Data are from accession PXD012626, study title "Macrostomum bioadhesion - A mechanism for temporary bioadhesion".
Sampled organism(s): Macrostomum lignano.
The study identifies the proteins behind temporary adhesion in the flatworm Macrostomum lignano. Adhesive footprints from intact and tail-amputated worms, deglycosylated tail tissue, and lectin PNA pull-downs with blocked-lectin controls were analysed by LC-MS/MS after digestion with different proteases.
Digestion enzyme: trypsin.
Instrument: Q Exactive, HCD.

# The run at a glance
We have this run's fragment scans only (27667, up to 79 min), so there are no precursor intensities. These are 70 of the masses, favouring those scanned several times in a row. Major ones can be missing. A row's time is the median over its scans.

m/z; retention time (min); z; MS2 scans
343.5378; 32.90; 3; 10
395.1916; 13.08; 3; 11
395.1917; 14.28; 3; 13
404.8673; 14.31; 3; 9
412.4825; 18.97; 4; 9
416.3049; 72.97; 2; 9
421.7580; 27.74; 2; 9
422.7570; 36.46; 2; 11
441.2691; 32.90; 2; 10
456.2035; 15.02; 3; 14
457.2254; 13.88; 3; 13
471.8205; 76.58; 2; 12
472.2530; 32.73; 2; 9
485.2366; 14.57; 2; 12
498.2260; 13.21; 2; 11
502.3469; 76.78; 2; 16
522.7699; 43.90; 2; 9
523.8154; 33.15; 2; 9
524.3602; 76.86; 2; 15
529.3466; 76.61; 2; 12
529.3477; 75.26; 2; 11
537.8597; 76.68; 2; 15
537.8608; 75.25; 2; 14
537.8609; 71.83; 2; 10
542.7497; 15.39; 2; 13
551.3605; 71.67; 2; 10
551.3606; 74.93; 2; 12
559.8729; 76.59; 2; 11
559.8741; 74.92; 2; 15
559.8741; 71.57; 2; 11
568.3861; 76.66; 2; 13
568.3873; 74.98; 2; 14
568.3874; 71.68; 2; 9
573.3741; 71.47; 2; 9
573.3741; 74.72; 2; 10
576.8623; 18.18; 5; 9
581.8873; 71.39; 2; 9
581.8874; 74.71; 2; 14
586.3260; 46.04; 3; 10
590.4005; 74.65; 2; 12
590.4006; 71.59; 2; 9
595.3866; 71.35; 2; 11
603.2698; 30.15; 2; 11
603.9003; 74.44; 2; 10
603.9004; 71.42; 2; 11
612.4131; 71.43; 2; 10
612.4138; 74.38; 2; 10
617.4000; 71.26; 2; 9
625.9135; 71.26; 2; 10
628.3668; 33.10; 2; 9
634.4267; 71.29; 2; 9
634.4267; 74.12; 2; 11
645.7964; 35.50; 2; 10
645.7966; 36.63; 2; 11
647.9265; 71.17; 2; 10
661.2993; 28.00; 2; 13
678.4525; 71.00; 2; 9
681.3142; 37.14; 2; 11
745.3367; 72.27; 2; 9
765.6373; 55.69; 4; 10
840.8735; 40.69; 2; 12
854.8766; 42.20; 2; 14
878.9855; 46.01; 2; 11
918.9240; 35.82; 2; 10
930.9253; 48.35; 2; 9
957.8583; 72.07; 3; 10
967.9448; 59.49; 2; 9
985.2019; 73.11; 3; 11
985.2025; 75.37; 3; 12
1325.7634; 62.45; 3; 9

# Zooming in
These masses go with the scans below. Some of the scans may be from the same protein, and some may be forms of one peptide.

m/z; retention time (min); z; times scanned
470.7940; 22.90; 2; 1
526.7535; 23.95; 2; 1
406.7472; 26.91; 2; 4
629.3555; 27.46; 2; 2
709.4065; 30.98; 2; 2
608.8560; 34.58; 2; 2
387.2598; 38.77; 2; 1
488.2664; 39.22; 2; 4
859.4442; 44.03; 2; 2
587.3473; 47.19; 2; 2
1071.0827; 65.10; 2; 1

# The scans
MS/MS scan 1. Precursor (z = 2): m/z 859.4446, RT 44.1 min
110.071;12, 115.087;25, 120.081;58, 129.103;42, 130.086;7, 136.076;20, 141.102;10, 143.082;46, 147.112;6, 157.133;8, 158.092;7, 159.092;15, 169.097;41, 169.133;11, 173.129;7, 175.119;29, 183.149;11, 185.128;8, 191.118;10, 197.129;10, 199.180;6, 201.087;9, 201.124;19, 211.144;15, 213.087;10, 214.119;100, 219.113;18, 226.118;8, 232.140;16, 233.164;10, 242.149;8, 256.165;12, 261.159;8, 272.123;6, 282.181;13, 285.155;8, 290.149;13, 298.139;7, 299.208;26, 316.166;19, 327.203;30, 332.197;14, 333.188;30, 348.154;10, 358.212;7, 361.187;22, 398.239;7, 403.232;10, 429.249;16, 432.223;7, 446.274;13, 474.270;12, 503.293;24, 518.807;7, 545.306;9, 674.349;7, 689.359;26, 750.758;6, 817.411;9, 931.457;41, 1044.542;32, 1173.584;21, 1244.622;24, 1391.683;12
Ranking:
1. AAALFAEINQGEGITGR (99%)
Protein: C-CAP/cofactor C-like domain-containing protein (BOX15_Mlig009264g1, A0A267GS73)
Peak annotations:
m/z 115.087: a2
m/z 120.081: imm F
m/z 143.082: b2
m/z 157.133: internal AL-28
m/z 158.092: y1-17
m/z 175.119: y1
m/z 185.128: internal AL
m/z 191.118: internal FA-28
m/z 201.087: internal AE
m/z 214.119: b3
m/z 219.113: internal FA
m/z 232.140: y2
m/z 233.164: internal LF-28
m/z 256.165: internal AAL
m/z 261.159: internal LF
m/z 299.208: a4
m/z 327.203: b4
m/z 332.197: internal ALF
m/z 333.188: y3
m/z 348.154: internal FAE
m/z 403.232: internal AALF
m/z 429.249: y4-17
m/z 446.274: y4
m/z 474.270: b5
m/z 503.293: y5
m/z 545.306: b6
m/z 674.349: b7
m/z 689.359: y7
m/z 817.411: y8
m/z 931.457: y9
m/z 1044.542: y10
m/z 1173.584: y11
m/z 1244.622: y12
m/z 1391.683: y13

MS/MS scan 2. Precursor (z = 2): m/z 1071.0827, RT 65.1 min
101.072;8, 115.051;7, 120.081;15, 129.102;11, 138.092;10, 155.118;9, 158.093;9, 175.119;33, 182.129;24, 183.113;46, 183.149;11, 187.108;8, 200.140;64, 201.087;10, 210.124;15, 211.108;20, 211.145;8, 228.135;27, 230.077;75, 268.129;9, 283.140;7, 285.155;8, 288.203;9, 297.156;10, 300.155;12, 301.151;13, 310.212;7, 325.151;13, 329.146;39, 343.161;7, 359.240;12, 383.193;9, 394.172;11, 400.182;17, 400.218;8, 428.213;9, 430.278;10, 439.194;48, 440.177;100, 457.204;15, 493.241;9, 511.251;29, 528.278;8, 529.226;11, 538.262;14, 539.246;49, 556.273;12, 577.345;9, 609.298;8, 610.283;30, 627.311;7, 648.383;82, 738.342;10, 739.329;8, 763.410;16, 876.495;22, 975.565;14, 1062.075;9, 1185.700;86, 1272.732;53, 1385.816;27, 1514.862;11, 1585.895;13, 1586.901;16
Ranking:
1. QVGGDVAELSPIVLDAFAALR (99%)
Protein: C-CAP/cofactor C-like domain-containing protein (BOX15_Mlig009264g1, A0A267GS73)
Peak annotations:
m/z 101.072: a1
m/z 115.051: internal GG
m/z 120.081: imm F
m/z 158.093: y1-17
m/z 175.119: y1
m/z 183.149: internal PI-28
m/z 200.140: a2
m/z 201.087: internal AE
m/z 210.124: b2-18
m/z 211.108: b2-17
m/z 211.145: internal PI
m/z 228.135: b2
m/z 230.077: internal GGD
m/z 268.129: b3-17
m/z 285.155: b3
m/z 288.203: y2
m/z 300.155: internal VAE
m/z 310.212: internal PIV
m/z 325.151: b4-17
m/z 329.146: internal VGGD
m/z 343.161: internal GDVA
m/z 359.240: y3
m/z 430.278: y4
m/z 439.194: b5-18
m/z 440.177: b5-17
m/z 457.204: b5
m/z 528.278: a6
m/z 538.262: b6-18
m/z 539.246: b6-17
m/z 556.273: b6
m/z 577.345: y5
m/z 609.298: b7-18
m/z 610.283: b7-17
m/z 627.311: b7
m/z 648.383: y6
m/z 738.342: b8-18
m/z 739.329: b8-17
m/z 763.410: y7
m/z 876.495: y8
m/z 975.565: y9
m/z 1062.075: parent-18^2+
m/z 1185.700: y11
m/z 1272.732: y12
m/z 1385.816: y13
m/z 1514.862: y14
m/z 1585.895: y15
m/z 1586.901: y15 iso1

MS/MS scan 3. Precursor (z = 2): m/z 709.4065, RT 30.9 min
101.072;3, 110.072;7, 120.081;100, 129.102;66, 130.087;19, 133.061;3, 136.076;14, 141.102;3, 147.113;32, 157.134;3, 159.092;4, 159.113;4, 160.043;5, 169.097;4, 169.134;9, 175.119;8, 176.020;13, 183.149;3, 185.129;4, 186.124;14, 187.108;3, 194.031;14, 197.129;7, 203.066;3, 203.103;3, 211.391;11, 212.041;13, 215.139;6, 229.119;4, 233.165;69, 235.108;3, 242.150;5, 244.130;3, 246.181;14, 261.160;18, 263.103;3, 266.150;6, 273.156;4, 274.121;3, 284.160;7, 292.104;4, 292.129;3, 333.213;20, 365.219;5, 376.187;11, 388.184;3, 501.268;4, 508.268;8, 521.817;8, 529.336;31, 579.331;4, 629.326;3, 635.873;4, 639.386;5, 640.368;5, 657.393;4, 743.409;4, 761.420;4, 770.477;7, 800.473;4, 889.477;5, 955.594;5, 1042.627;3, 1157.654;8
Ranking:
1. FLDSGKIQPVSVK (99%)
Protein: 10 kDa heat shock protein, mitochondrial (BOX15_Mlig009160g1, A0A267GPG5)
Peak annotations:
m/z 101.072: imm Q
m/z 120.081: imm F
m/z 129.102: y1-18
m/z 130.087: y1-17
m/z 147.113: y1
m/z 159.113: internal VS-28
m/z 169.097: internal VS-18
m/z 169.134: internal PV-28
m/z 186.124: internal GK
m/z 187.108: internal VS
m/z 197.129: internal PV
m/z 203.066: internal DS
m/z 229.119: internal LD
m/z 233.165: a2
m/z 242.150: internal IQ
m/z 246.181: y2
m/z 261.160: b2
m/z 266.150: internal PVS-18
m/z 273.156: internal SGK
m/z 284.160: internal PVS
m/z 333.213: y3
m/z 376.187: b3
m/z 388.184: internal DSGK
m/z 521.817: y10^2+
m/z 529.336: y5
m/z 579.331: y11^2+
m/z 635.873: y12^2+
m/z 639.386: y6-18
m/z 640.368: y6-17
m/z 657.393: y6
m/z 743.409: b7-18
m/z 761.420: b7
m/z 770.477: y7
m/z 889.477: b8
m/z 955.594: y9
m/z 1042.627: y10
m/z 1157.654: y11

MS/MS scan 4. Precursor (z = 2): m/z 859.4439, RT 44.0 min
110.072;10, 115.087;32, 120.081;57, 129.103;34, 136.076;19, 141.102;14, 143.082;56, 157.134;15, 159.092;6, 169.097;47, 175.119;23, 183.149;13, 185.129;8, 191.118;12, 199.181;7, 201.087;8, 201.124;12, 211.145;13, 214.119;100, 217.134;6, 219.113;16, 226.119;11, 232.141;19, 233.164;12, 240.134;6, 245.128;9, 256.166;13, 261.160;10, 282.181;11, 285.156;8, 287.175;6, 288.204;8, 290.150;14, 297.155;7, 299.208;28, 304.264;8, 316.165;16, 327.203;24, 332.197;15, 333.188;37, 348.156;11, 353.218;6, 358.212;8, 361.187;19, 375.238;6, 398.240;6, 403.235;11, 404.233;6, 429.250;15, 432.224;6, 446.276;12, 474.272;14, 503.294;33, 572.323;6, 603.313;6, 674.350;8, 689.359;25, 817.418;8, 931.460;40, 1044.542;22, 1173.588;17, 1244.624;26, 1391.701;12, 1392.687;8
The same precursor as scan 1 and at about the same time. Shared peaks include that scan's y5, y7, y8, y9, y10, y11, y12 and y13.
Ranking:
1. AAALFAEINQGEGITGR (99%)
Protein: C-CAP/cofactor C-like domain-containing protein (BOX15_Mlig009264g1, A0A267GS73)
Peak annotations:
m/z 115.087: a2
m/z 120.081: imm F
m/z 143.082: b2
m/z 157.134: internal AL-28
m/z 175.119: y1
m/z 185.129: internal AL
m/z 191.118: internal FA-28
m/z 201.087: internal AE
m/z 214.119: b3
m/z 219.113: internal FA
m/z 232.141: y2
m/z 233.164: internal LF-28
m/z 256.166: internal AAL
m/z 261.160: internal LF
m/z 299.208: a4
m/z 316.165: y3-17
m/z 327.203: b4
m/z 332.197: internal ALF
m/z 333.188: y3
m/z 348.156: internal FAE
m/z 403.235: internal AALF
m/z 429.250: y4-17
m/z 446.276: y4
m/z 474.272: b5
m/z 503.294: y5
m/z 674.350: b7
m/z 689.359: y7
m/z 817.418: y8
m/z 931.460: y9
m/z 1044.542: y10
m/z 1173.588: y11
m/z 1244.624: y12
m/z 1391.701: y13

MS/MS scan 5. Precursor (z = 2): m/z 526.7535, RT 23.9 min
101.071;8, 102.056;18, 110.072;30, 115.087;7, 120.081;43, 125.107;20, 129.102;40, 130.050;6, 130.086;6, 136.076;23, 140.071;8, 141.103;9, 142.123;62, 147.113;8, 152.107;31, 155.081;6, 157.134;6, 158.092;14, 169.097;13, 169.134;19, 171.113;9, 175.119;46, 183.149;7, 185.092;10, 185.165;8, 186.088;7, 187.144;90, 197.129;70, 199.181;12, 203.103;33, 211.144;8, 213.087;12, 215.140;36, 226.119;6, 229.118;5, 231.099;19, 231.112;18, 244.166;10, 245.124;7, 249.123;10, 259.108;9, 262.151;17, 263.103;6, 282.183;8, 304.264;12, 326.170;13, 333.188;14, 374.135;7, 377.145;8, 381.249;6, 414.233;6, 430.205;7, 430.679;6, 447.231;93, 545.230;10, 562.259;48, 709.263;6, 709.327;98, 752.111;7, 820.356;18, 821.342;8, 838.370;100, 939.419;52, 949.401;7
Ranking:
1. LTEFDNASR (99%)
Protein: C-CAP/cofactor C-like domain-containing protein (BOX15_Mlig009264g1, A0A267GS73)
Peak annotations:
m/z 102.056: imm E
m/z 120.081: imm F
m/z 158.092: y1-17
m/z 175.119: y1
m/z 186.088: internal NA
m/z 187.144: a2
m/z 197.129: b2-18
m/z 203.103: internal TE-28
m/z 213.087: internal TE-18
m/z 215.140: b2
m/z 231.099: internal TE
m/z 245.124: y2-17
m/z 262.151: y2
m/z 263.103: internal FD
m/z 326.170: b3-18
m/z 333.188: y3
m/z 377.145: internal FDN
m/z 430.205: y4-17
m/z 447.231: y4
m/z 545.230: y5-17
m/z 562.259: y5
m/z 709.327: y6
m/z 820.356: y7-18
m/z 821.342: y7-17
m/z 838.370: y7
m/z 939.419: y8

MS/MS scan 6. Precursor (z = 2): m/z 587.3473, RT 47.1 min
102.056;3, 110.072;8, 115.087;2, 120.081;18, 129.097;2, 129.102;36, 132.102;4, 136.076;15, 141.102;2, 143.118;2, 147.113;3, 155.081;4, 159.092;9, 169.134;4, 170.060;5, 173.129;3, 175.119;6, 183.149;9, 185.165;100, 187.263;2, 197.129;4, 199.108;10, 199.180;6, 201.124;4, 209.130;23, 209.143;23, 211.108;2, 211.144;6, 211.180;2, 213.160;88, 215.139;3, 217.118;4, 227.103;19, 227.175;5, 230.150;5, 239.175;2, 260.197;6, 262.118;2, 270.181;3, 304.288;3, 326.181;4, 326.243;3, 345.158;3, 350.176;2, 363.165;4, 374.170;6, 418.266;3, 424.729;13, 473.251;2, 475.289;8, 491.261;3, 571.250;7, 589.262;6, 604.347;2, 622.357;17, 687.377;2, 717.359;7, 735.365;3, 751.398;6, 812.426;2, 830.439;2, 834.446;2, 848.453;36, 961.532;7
Ranking:
1. VLLPEFGGTKI (99%)
Protein: 10 kDa heat shock protein, mitochondrial (BOX15_Mlig009160g1, A0A267GPG5)
Peak annotations:
m/z 102.056: imm E
m/z 120.081: imm F
m/z 132.102: y1
m/z 183.149: internal LP-28
m/z 185.165: a2
m/z 199.108: internal PE-28
m/z 199.180: internal LL-28
m/z 211.144: internal LP
m/z 213.160: b2
m/z 227.103: internal PE
m/z 227.175: internal LL
m/z 230.150: internal TK
m/z 260.197: y2
m/z 262.118: internal FGG
m/z 326.243: b3
m/z 363.165: internal FGGT
m/z 374.170: internal PEF
m/z 418.266: y4
m/z 424.729: y8^2+
m/z 475.289: y5
m/z 589.262: internal PEFGGT
m/z 604.347: y6-18
m/z 622.357: y6
m/z 751.398: y7
m/z 830.439: y8-18
m/z 848.453: y8
m/z 961.532: y9

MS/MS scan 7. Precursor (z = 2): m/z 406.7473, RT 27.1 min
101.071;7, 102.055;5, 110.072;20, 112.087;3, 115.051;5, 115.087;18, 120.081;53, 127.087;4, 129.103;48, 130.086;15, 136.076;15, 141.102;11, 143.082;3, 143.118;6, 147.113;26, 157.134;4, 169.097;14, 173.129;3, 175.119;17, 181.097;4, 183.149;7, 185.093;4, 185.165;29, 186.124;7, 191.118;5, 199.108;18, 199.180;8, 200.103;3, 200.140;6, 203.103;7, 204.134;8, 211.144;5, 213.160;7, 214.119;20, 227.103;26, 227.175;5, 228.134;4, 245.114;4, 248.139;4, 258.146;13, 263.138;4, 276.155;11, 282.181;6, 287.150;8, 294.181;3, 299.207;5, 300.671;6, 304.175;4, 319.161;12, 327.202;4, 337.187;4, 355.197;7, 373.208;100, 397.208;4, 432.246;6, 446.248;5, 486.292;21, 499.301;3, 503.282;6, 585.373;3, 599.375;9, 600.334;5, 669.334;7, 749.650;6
Ranking:
1. GGVLLPEK (99%)
Protein: 10 kDa heat shock protein, mitochondrial (BOX15_Mlig009160g1, A0A267GPG5)
Peak annotations:
m/z 102.055: imm E
m/z 115.051: b2
m/z 129.103: y1-18
m/z 130.086: y1-17
m/z 147.113: y1
m/z 186.124: a3
m/z 214.119: b3
m/z 258.146: y2-18
m/z 276.155: y2
m/z 299.207: a4
m/z 327.202: b4
m/z 355.197: y3-18
m/z 373.208: y3
m/z 486.292: y4
m/z 599.375: y5

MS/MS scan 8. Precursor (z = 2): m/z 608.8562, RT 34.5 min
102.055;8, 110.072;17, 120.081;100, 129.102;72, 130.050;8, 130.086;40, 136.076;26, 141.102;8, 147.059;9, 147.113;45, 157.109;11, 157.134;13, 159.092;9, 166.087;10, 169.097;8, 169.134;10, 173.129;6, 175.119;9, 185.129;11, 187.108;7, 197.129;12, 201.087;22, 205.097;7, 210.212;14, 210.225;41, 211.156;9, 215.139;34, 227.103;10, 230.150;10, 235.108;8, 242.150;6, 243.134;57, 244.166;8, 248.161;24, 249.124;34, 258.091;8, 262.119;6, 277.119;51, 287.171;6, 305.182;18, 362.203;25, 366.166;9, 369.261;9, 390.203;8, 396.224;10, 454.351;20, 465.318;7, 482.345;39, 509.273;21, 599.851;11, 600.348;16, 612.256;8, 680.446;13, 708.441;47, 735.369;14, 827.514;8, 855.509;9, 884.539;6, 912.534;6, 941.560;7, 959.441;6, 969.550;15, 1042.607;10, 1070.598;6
Ranking:
1. RVLLPEFGGTK (99%)
Protein: 10 kDa heat shock protein, mitochondrial (BOX15_Mlig009160g1, A0A267GPG5)
Peak annotations:
m/z 102.055: imm E
m/z 120.081: imm F
m/z 129.102: y1-18
m/z 130.086: y1-17
m/z 147.113: y1
m/z 205.097: internal FG
m/z 227.103: internal PE
m/z 230.150: y2-18
m/z 248.161: y2
m/z 249.124: internal EF-28
m/z 262.119: internal FGG
m/z 277.119: internal EF
m/z 287.171: y3-18
m/z 305.182: y3
m/z 362.203: y4
m/z 369.261: b3
m/z 454.351: a4
m/z 465.318: b4-17
m/z 482.345: b4
m/z 509.273: y5
m/z 599.851: parent-18^2+
m/z 600.348: parent-17^2+
m/z 680.446: a6
m/z 708.441: b6
m/z 735.369: y7
m/z 827.514: a7
m/z 855.509: b7
m/z 884.539: a8
m/z 912.534: b8
m/z 941.560: a9
m/z 969.550: b9
m/z 1042.607: a10
m/z 1070.598: b10

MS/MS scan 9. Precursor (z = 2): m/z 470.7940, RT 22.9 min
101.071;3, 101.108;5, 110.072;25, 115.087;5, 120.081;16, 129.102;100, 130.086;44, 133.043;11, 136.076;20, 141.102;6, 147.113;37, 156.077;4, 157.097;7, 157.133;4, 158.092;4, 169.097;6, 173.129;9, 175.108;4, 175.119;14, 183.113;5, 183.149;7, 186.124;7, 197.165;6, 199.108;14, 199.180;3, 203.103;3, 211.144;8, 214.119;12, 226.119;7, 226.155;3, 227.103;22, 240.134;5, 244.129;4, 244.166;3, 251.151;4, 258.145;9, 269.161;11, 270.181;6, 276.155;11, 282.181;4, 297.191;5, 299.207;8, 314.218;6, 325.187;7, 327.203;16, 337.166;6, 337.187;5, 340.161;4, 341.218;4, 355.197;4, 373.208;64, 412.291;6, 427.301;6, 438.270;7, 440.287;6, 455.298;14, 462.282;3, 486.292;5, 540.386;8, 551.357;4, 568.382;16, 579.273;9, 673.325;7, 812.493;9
Compared with scan 7, the neutral mass is about 128.09 Da heavier. Shared peaks include scan 7's y1, y2, y3 and y4. Moved by the same mass: scan 7's b4 to 455.298 (b5 here).
Ranking:
1. KGGVLLPEK (99%)
Protein: 10 kDa heat shock protein, mitochondrial (BOX15_Mlig009160g1, A0A267GPG5)
Peak annotations:
m/z 101.108: a1
m/z 129.102: y1-18
m/z 130.086: y1-17
m/z 147.113: y1
m/z 169.097: b2-17
m/z 186.124: b2
m/z 214.119: internal GGV
m/z 226.119: b3-17
m/z 258.145: y2-18
m/z 270.181: internal GVL
m/z 276.155: y2
m/z 325.187: b4-17
m/z 327.203: internal GGVL
m/z 355.197: y3-18
m/z 373.208: y3
m/z 427.301: a5
m/z 438.270: b5-17
m/z 455.298: b5
m/z 462.282: parent-17^2+
m/z 486.292: y4
m/z 540.386: a6
m/z 551.357: b6-17
m/z 568.382: b6
m/z 812.493: y8

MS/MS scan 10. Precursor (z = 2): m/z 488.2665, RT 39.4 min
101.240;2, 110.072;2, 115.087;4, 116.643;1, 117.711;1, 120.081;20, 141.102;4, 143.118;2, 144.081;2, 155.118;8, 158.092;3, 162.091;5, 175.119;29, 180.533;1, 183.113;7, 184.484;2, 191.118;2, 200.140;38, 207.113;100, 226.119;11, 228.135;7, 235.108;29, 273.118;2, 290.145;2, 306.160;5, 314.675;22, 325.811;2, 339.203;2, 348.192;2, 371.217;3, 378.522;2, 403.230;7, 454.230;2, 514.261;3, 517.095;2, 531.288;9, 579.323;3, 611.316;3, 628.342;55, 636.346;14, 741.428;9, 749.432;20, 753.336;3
Ranking:
1. SFLPQLDR (99%)
Protein: 10 kDa heat shock protein, mitochondrial (BOX15_Mlig009160g1, A0A267GPG5)
Peak annotations:
m/z 120.081: imm F
m/z 158.092: y1-17
m/z 175.119: y1
m/z 207.113: a2
m/z 226.119: internal PQ
m/z 235.108: b2
m/z 273.118: y2-17
m/z 290.145: y2
m/z 306.160: y5-17^2+
m/z 314.675: y5^2+
m/z 339.203: internal LPQ
m/z 348.192: b3
m/z 371.217: y6^2+
m/z 403.230: y3
m/z 454.230: internal PQLD
m/z 514.261: y4-17
m/z 531.288: y4
m/z 611.316: y5-17
m/z 628.342: y5
m/z 741.428: y6

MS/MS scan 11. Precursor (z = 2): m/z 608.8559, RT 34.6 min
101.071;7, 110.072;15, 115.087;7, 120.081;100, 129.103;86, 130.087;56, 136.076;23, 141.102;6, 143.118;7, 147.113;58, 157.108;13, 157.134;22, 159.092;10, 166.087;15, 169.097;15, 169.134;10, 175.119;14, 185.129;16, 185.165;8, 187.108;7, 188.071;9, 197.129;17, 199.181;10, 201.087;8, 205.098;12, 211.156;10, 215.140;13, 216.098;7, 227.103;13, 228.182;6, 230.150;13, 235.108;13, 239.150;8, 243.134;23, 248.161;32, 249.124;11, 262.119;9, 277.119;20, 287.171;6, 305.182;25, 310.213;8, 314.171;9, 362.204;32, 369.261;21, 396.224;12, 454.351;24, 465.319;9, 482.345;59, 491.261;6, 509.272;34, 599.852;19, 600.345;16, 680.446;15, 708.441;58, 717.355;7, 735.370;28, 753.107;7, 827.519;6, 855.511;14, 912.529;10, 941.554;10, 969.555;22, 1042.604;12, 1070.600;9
The same precursor as scan 8 and at about the same time. The peaks in common include scan 8's b9, b10, y1, y2, y3, y4, y5 and y7.
Ranking:
1. RVLLPEFGGTK (99%)
Protein: 10 kDa heat shock protein, mitochondrial (BOX15_Mlig009160g1, A0A267GPG5)
Peak annotations:
m/z 120.081: imm F
m/z 129.103: y1-18
m/z 130.087: y1-17
m/z 147.113: y1
m/z 205.098: internal FG
m/z 216.098: internal GGT
m/z 227.103: internal PE
m/z 228.182: a2
m/z 230.150: y2-18
m/z 239.150: b2-17
m/z 248.161: y2
m/z 249.124: internal EF-28
m/z 262.119: internal FGG
m/z 277.119: internal EF
m/z 287.171: y3-18
m/z 305.182: y3
m/z 362.204: y4
m/z 369.261: b3
m/z 454.351: a4
m/z 465.319: b4-17
m/z 482.345: b4
m/z 491.261: y5-18
m/z 509.272: y5
m/z 599.852: parent-18^2+
m/z 600.345: parent-17^2+
m/z 680.446: a6
m/z 708.441: b6
m/z 717.355: y7-18
m/z 735.370: y7
m/z 827.519: a7
m/z 855.511: b7
m/z 912.529: b8
m/z 941.554: a9
m/z 969.555: b9
m/z 1042.604: a10
m/z 1070.600: b10

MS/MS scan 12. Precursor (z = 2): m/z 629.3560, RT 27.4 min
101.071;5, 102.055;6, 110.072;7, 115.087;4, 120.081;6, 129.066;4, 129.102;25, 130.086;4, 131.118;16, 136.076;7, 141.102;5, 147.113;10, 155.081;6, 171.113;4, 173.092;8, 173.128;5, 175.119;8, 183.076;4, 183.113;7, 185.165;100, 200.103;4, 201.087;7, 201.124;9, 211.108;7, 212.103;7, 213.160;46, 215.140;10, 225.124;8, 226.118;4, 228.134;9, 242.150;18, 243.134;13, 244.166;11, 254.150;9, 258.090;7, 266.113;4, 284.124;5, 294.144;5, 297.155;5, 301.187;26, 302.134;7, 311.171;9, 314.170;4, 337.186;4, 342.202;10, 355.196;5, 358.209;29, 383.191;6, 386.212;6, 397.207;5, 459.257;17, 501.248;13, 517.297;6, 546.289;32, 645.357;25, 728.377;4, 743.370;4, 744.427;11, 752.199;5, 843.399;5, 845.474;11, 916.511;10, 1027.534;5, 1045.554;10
Ranking:
1. VLEATVVSTGPGK (99%)
Protein: 10 kDa heat shock protein, mitochondrial (BOX15_Mlig009160g1, A0A267GPG5)
Peak annotations:
m/z 102.055: imm E
m/z 129.102: y1-18
m/z 130.086: y1-17
m/z 147.113: y1
m/z 155.081: internal GP
m/z 173.092: internal AT
m/z 173.128: internal TV-28
m/z 183.076: internal EA-18
m/z 183.113: internal TV-18
m/z 185.165: a2
m/z 201.087: internal EA
m/z 201.124: internal TV
m/z 212.103: internal GPG
m/z 213.160: b2
m/z 215.140: internal LE-28
m/z 225.124: internal LE-18
m/z 243.134: internal LE
m/z 284.124: internal EAT-18
m/z 301.187: y3
m/z 302.134: internal EAT
m/z 314.170: internal LEA
m/z 342.202: b3
m/z 358.209: y4
m/z 459.257: y5
m/z 546.289: y6
m/z 645.357: y7
m/z 744.427: y8
m/z 845.474: y9
m/z 916.511: y10
m/z 1027.534: y11-18
m/z 1045.554: y11

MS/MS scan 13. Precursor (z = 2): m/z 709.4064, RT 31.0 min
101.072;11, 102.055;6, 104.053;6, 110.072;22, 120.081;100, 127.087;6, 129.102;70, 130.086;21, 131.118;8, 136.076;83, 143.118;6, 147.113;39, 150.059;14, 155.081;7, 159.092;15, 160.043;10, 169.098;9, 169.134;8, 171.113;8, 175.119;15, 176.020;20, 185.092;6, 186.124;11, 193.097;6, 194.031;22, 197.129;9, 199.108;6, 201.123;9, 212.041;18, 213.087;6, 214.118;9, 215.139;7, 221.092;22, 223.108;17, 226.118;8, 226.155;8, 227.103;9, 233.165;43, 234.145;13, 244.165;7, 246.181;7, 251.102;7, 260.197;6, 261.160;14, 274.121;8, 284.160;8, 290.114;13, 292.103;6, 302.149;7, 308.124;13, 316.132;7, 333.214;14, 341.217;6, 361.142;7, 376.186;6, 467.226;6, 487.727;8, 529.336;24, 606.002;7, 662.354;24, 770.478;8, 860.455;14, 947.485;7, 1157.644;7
The same precursor as scan 3 and at about the same time. The peaks in common include scan 3's b2, b3, y1, y2, y3, y5, y7 and y11.
Ranking:
1. FLDSGKIQPVSVK (99%)
Protein: 10 kDa heat shock protein, mitochondrial (BOX15_Mlig009160g1, A0A267GPG5)
Peak annotations:
m/z 101.072: imm Q
m/z 120.081: imm F
m/z 129.102: y1-18
m/z 130.086: y1-17
m/z 147.113: y1
m/z 233.165: a2
m/z 246.181: y2
m/z 261.160: b2
m/z 284.160: internal PVS
m/z 333.214: y3
m/z 376.186: b3
m/z 529.336: y5
m/z 770.478: y7
m/z 1157.644: y11

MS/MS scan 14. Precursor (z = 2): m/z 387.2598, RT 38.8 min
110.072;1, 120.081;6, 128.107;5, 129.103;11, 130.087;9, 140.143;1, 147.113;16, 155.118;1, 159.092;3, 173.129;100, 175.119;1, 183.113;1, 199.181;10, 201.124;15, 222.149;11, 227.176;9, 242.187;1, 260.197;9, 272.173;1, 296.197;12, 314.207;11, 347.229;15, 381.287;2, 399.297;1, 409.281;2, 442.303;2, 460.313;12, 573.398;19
Ranking:
1. SLLLSIK (99%)
Protein: Keratin, type I cytoskeletal 9 (KRT9, P35527, Homo sapiens) (or a close relative), a common contaminant
Peak annotations:
m/z 129.103: y1-18
m/z 130.087: y1-17
m/z 147.113: y1
m/z 173.129: a2
m/z 183.113: b2-18
m/z 199.181: internal LL-28
m/z 201.124: b2
m/z 222.149: y4-17^2+
m/z 227.176: internal LL
m/z 242.187: y2-18
m/z 260.197: y2
m/z 296.197: b3-18
m/z 314.207: b3
m/z 347.229: y3
m/z 409.281: b4-18
m/z 442.303: y4-18
m/z 460.313: y4
m/z 573.398: y5

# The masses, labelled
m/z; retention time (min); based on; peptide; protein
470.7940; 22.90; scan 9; KGGVLLPEK; 10 kDa heat shock protein, mitochondrial (A0A267GPG5)
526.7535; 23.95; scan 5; LTEFDNASR; C-CAP/cofactor C-like domain-containing protein (A0A267GS73)
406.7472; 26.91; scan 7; GGVLLPEK; 10 kDa heat shock protein, mitochondrial (A0A267GPG5)
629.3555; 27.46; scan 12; VLEATVVSTGPGK; 10 kDa heat shock protein, mitochondrial (A0A267GPG5)
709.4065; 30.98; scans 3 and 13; FLDSGKIQPVSVK; 10 kDa heat shock protein, mitochondrial (A0A267GPG5)
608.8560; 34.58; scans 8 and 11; RVLLPEFGGTK; 10 kDa heat shock protein, mitochondrial (A0A267GPG5)
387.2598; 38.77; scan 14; SLLLSIK; KRT9 of Homo sapiens (or a close relative), a contaminant
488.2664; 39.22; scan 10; SFLPQLDR; 10 kDa heat shock protein, mitochondrial (A0A267GPG5)
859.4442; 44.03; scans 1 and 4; AAALFAEINQGEGITGR; C-CAP/cofactor C-like domain-containing protein (A0A267GS73)
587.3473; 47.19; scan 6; VLLPEFGGTKI; 10 kDa heat shock protein, mitochondrial (A0A267GPG5)
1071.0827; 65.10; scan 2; QVGGDVAELSPIVLDAFAALR; C-CAP/cofactor C-like domain-containing protein (A0A267GS73)

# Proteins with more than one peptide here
- Scans 1, 2, 4 and 5: 3 peptides of C-CAP/cofactor C-like domain-containing protein (BOX15_Mlig009264g1, A0A267GS73). These scans cover residues 46-75 and 465-481 of its 685 residues.
- Scans 3, 6, 7, 8, 9, 10, 11, 12 and 13: 7 peptides of 10 kDa heat shock protein, mitochondrial (BOX15_Mlig009160g1, A0A267GPG5). These scans cover residues 16-23, 36-44, 49-74 and 78-89 of its 110 residues.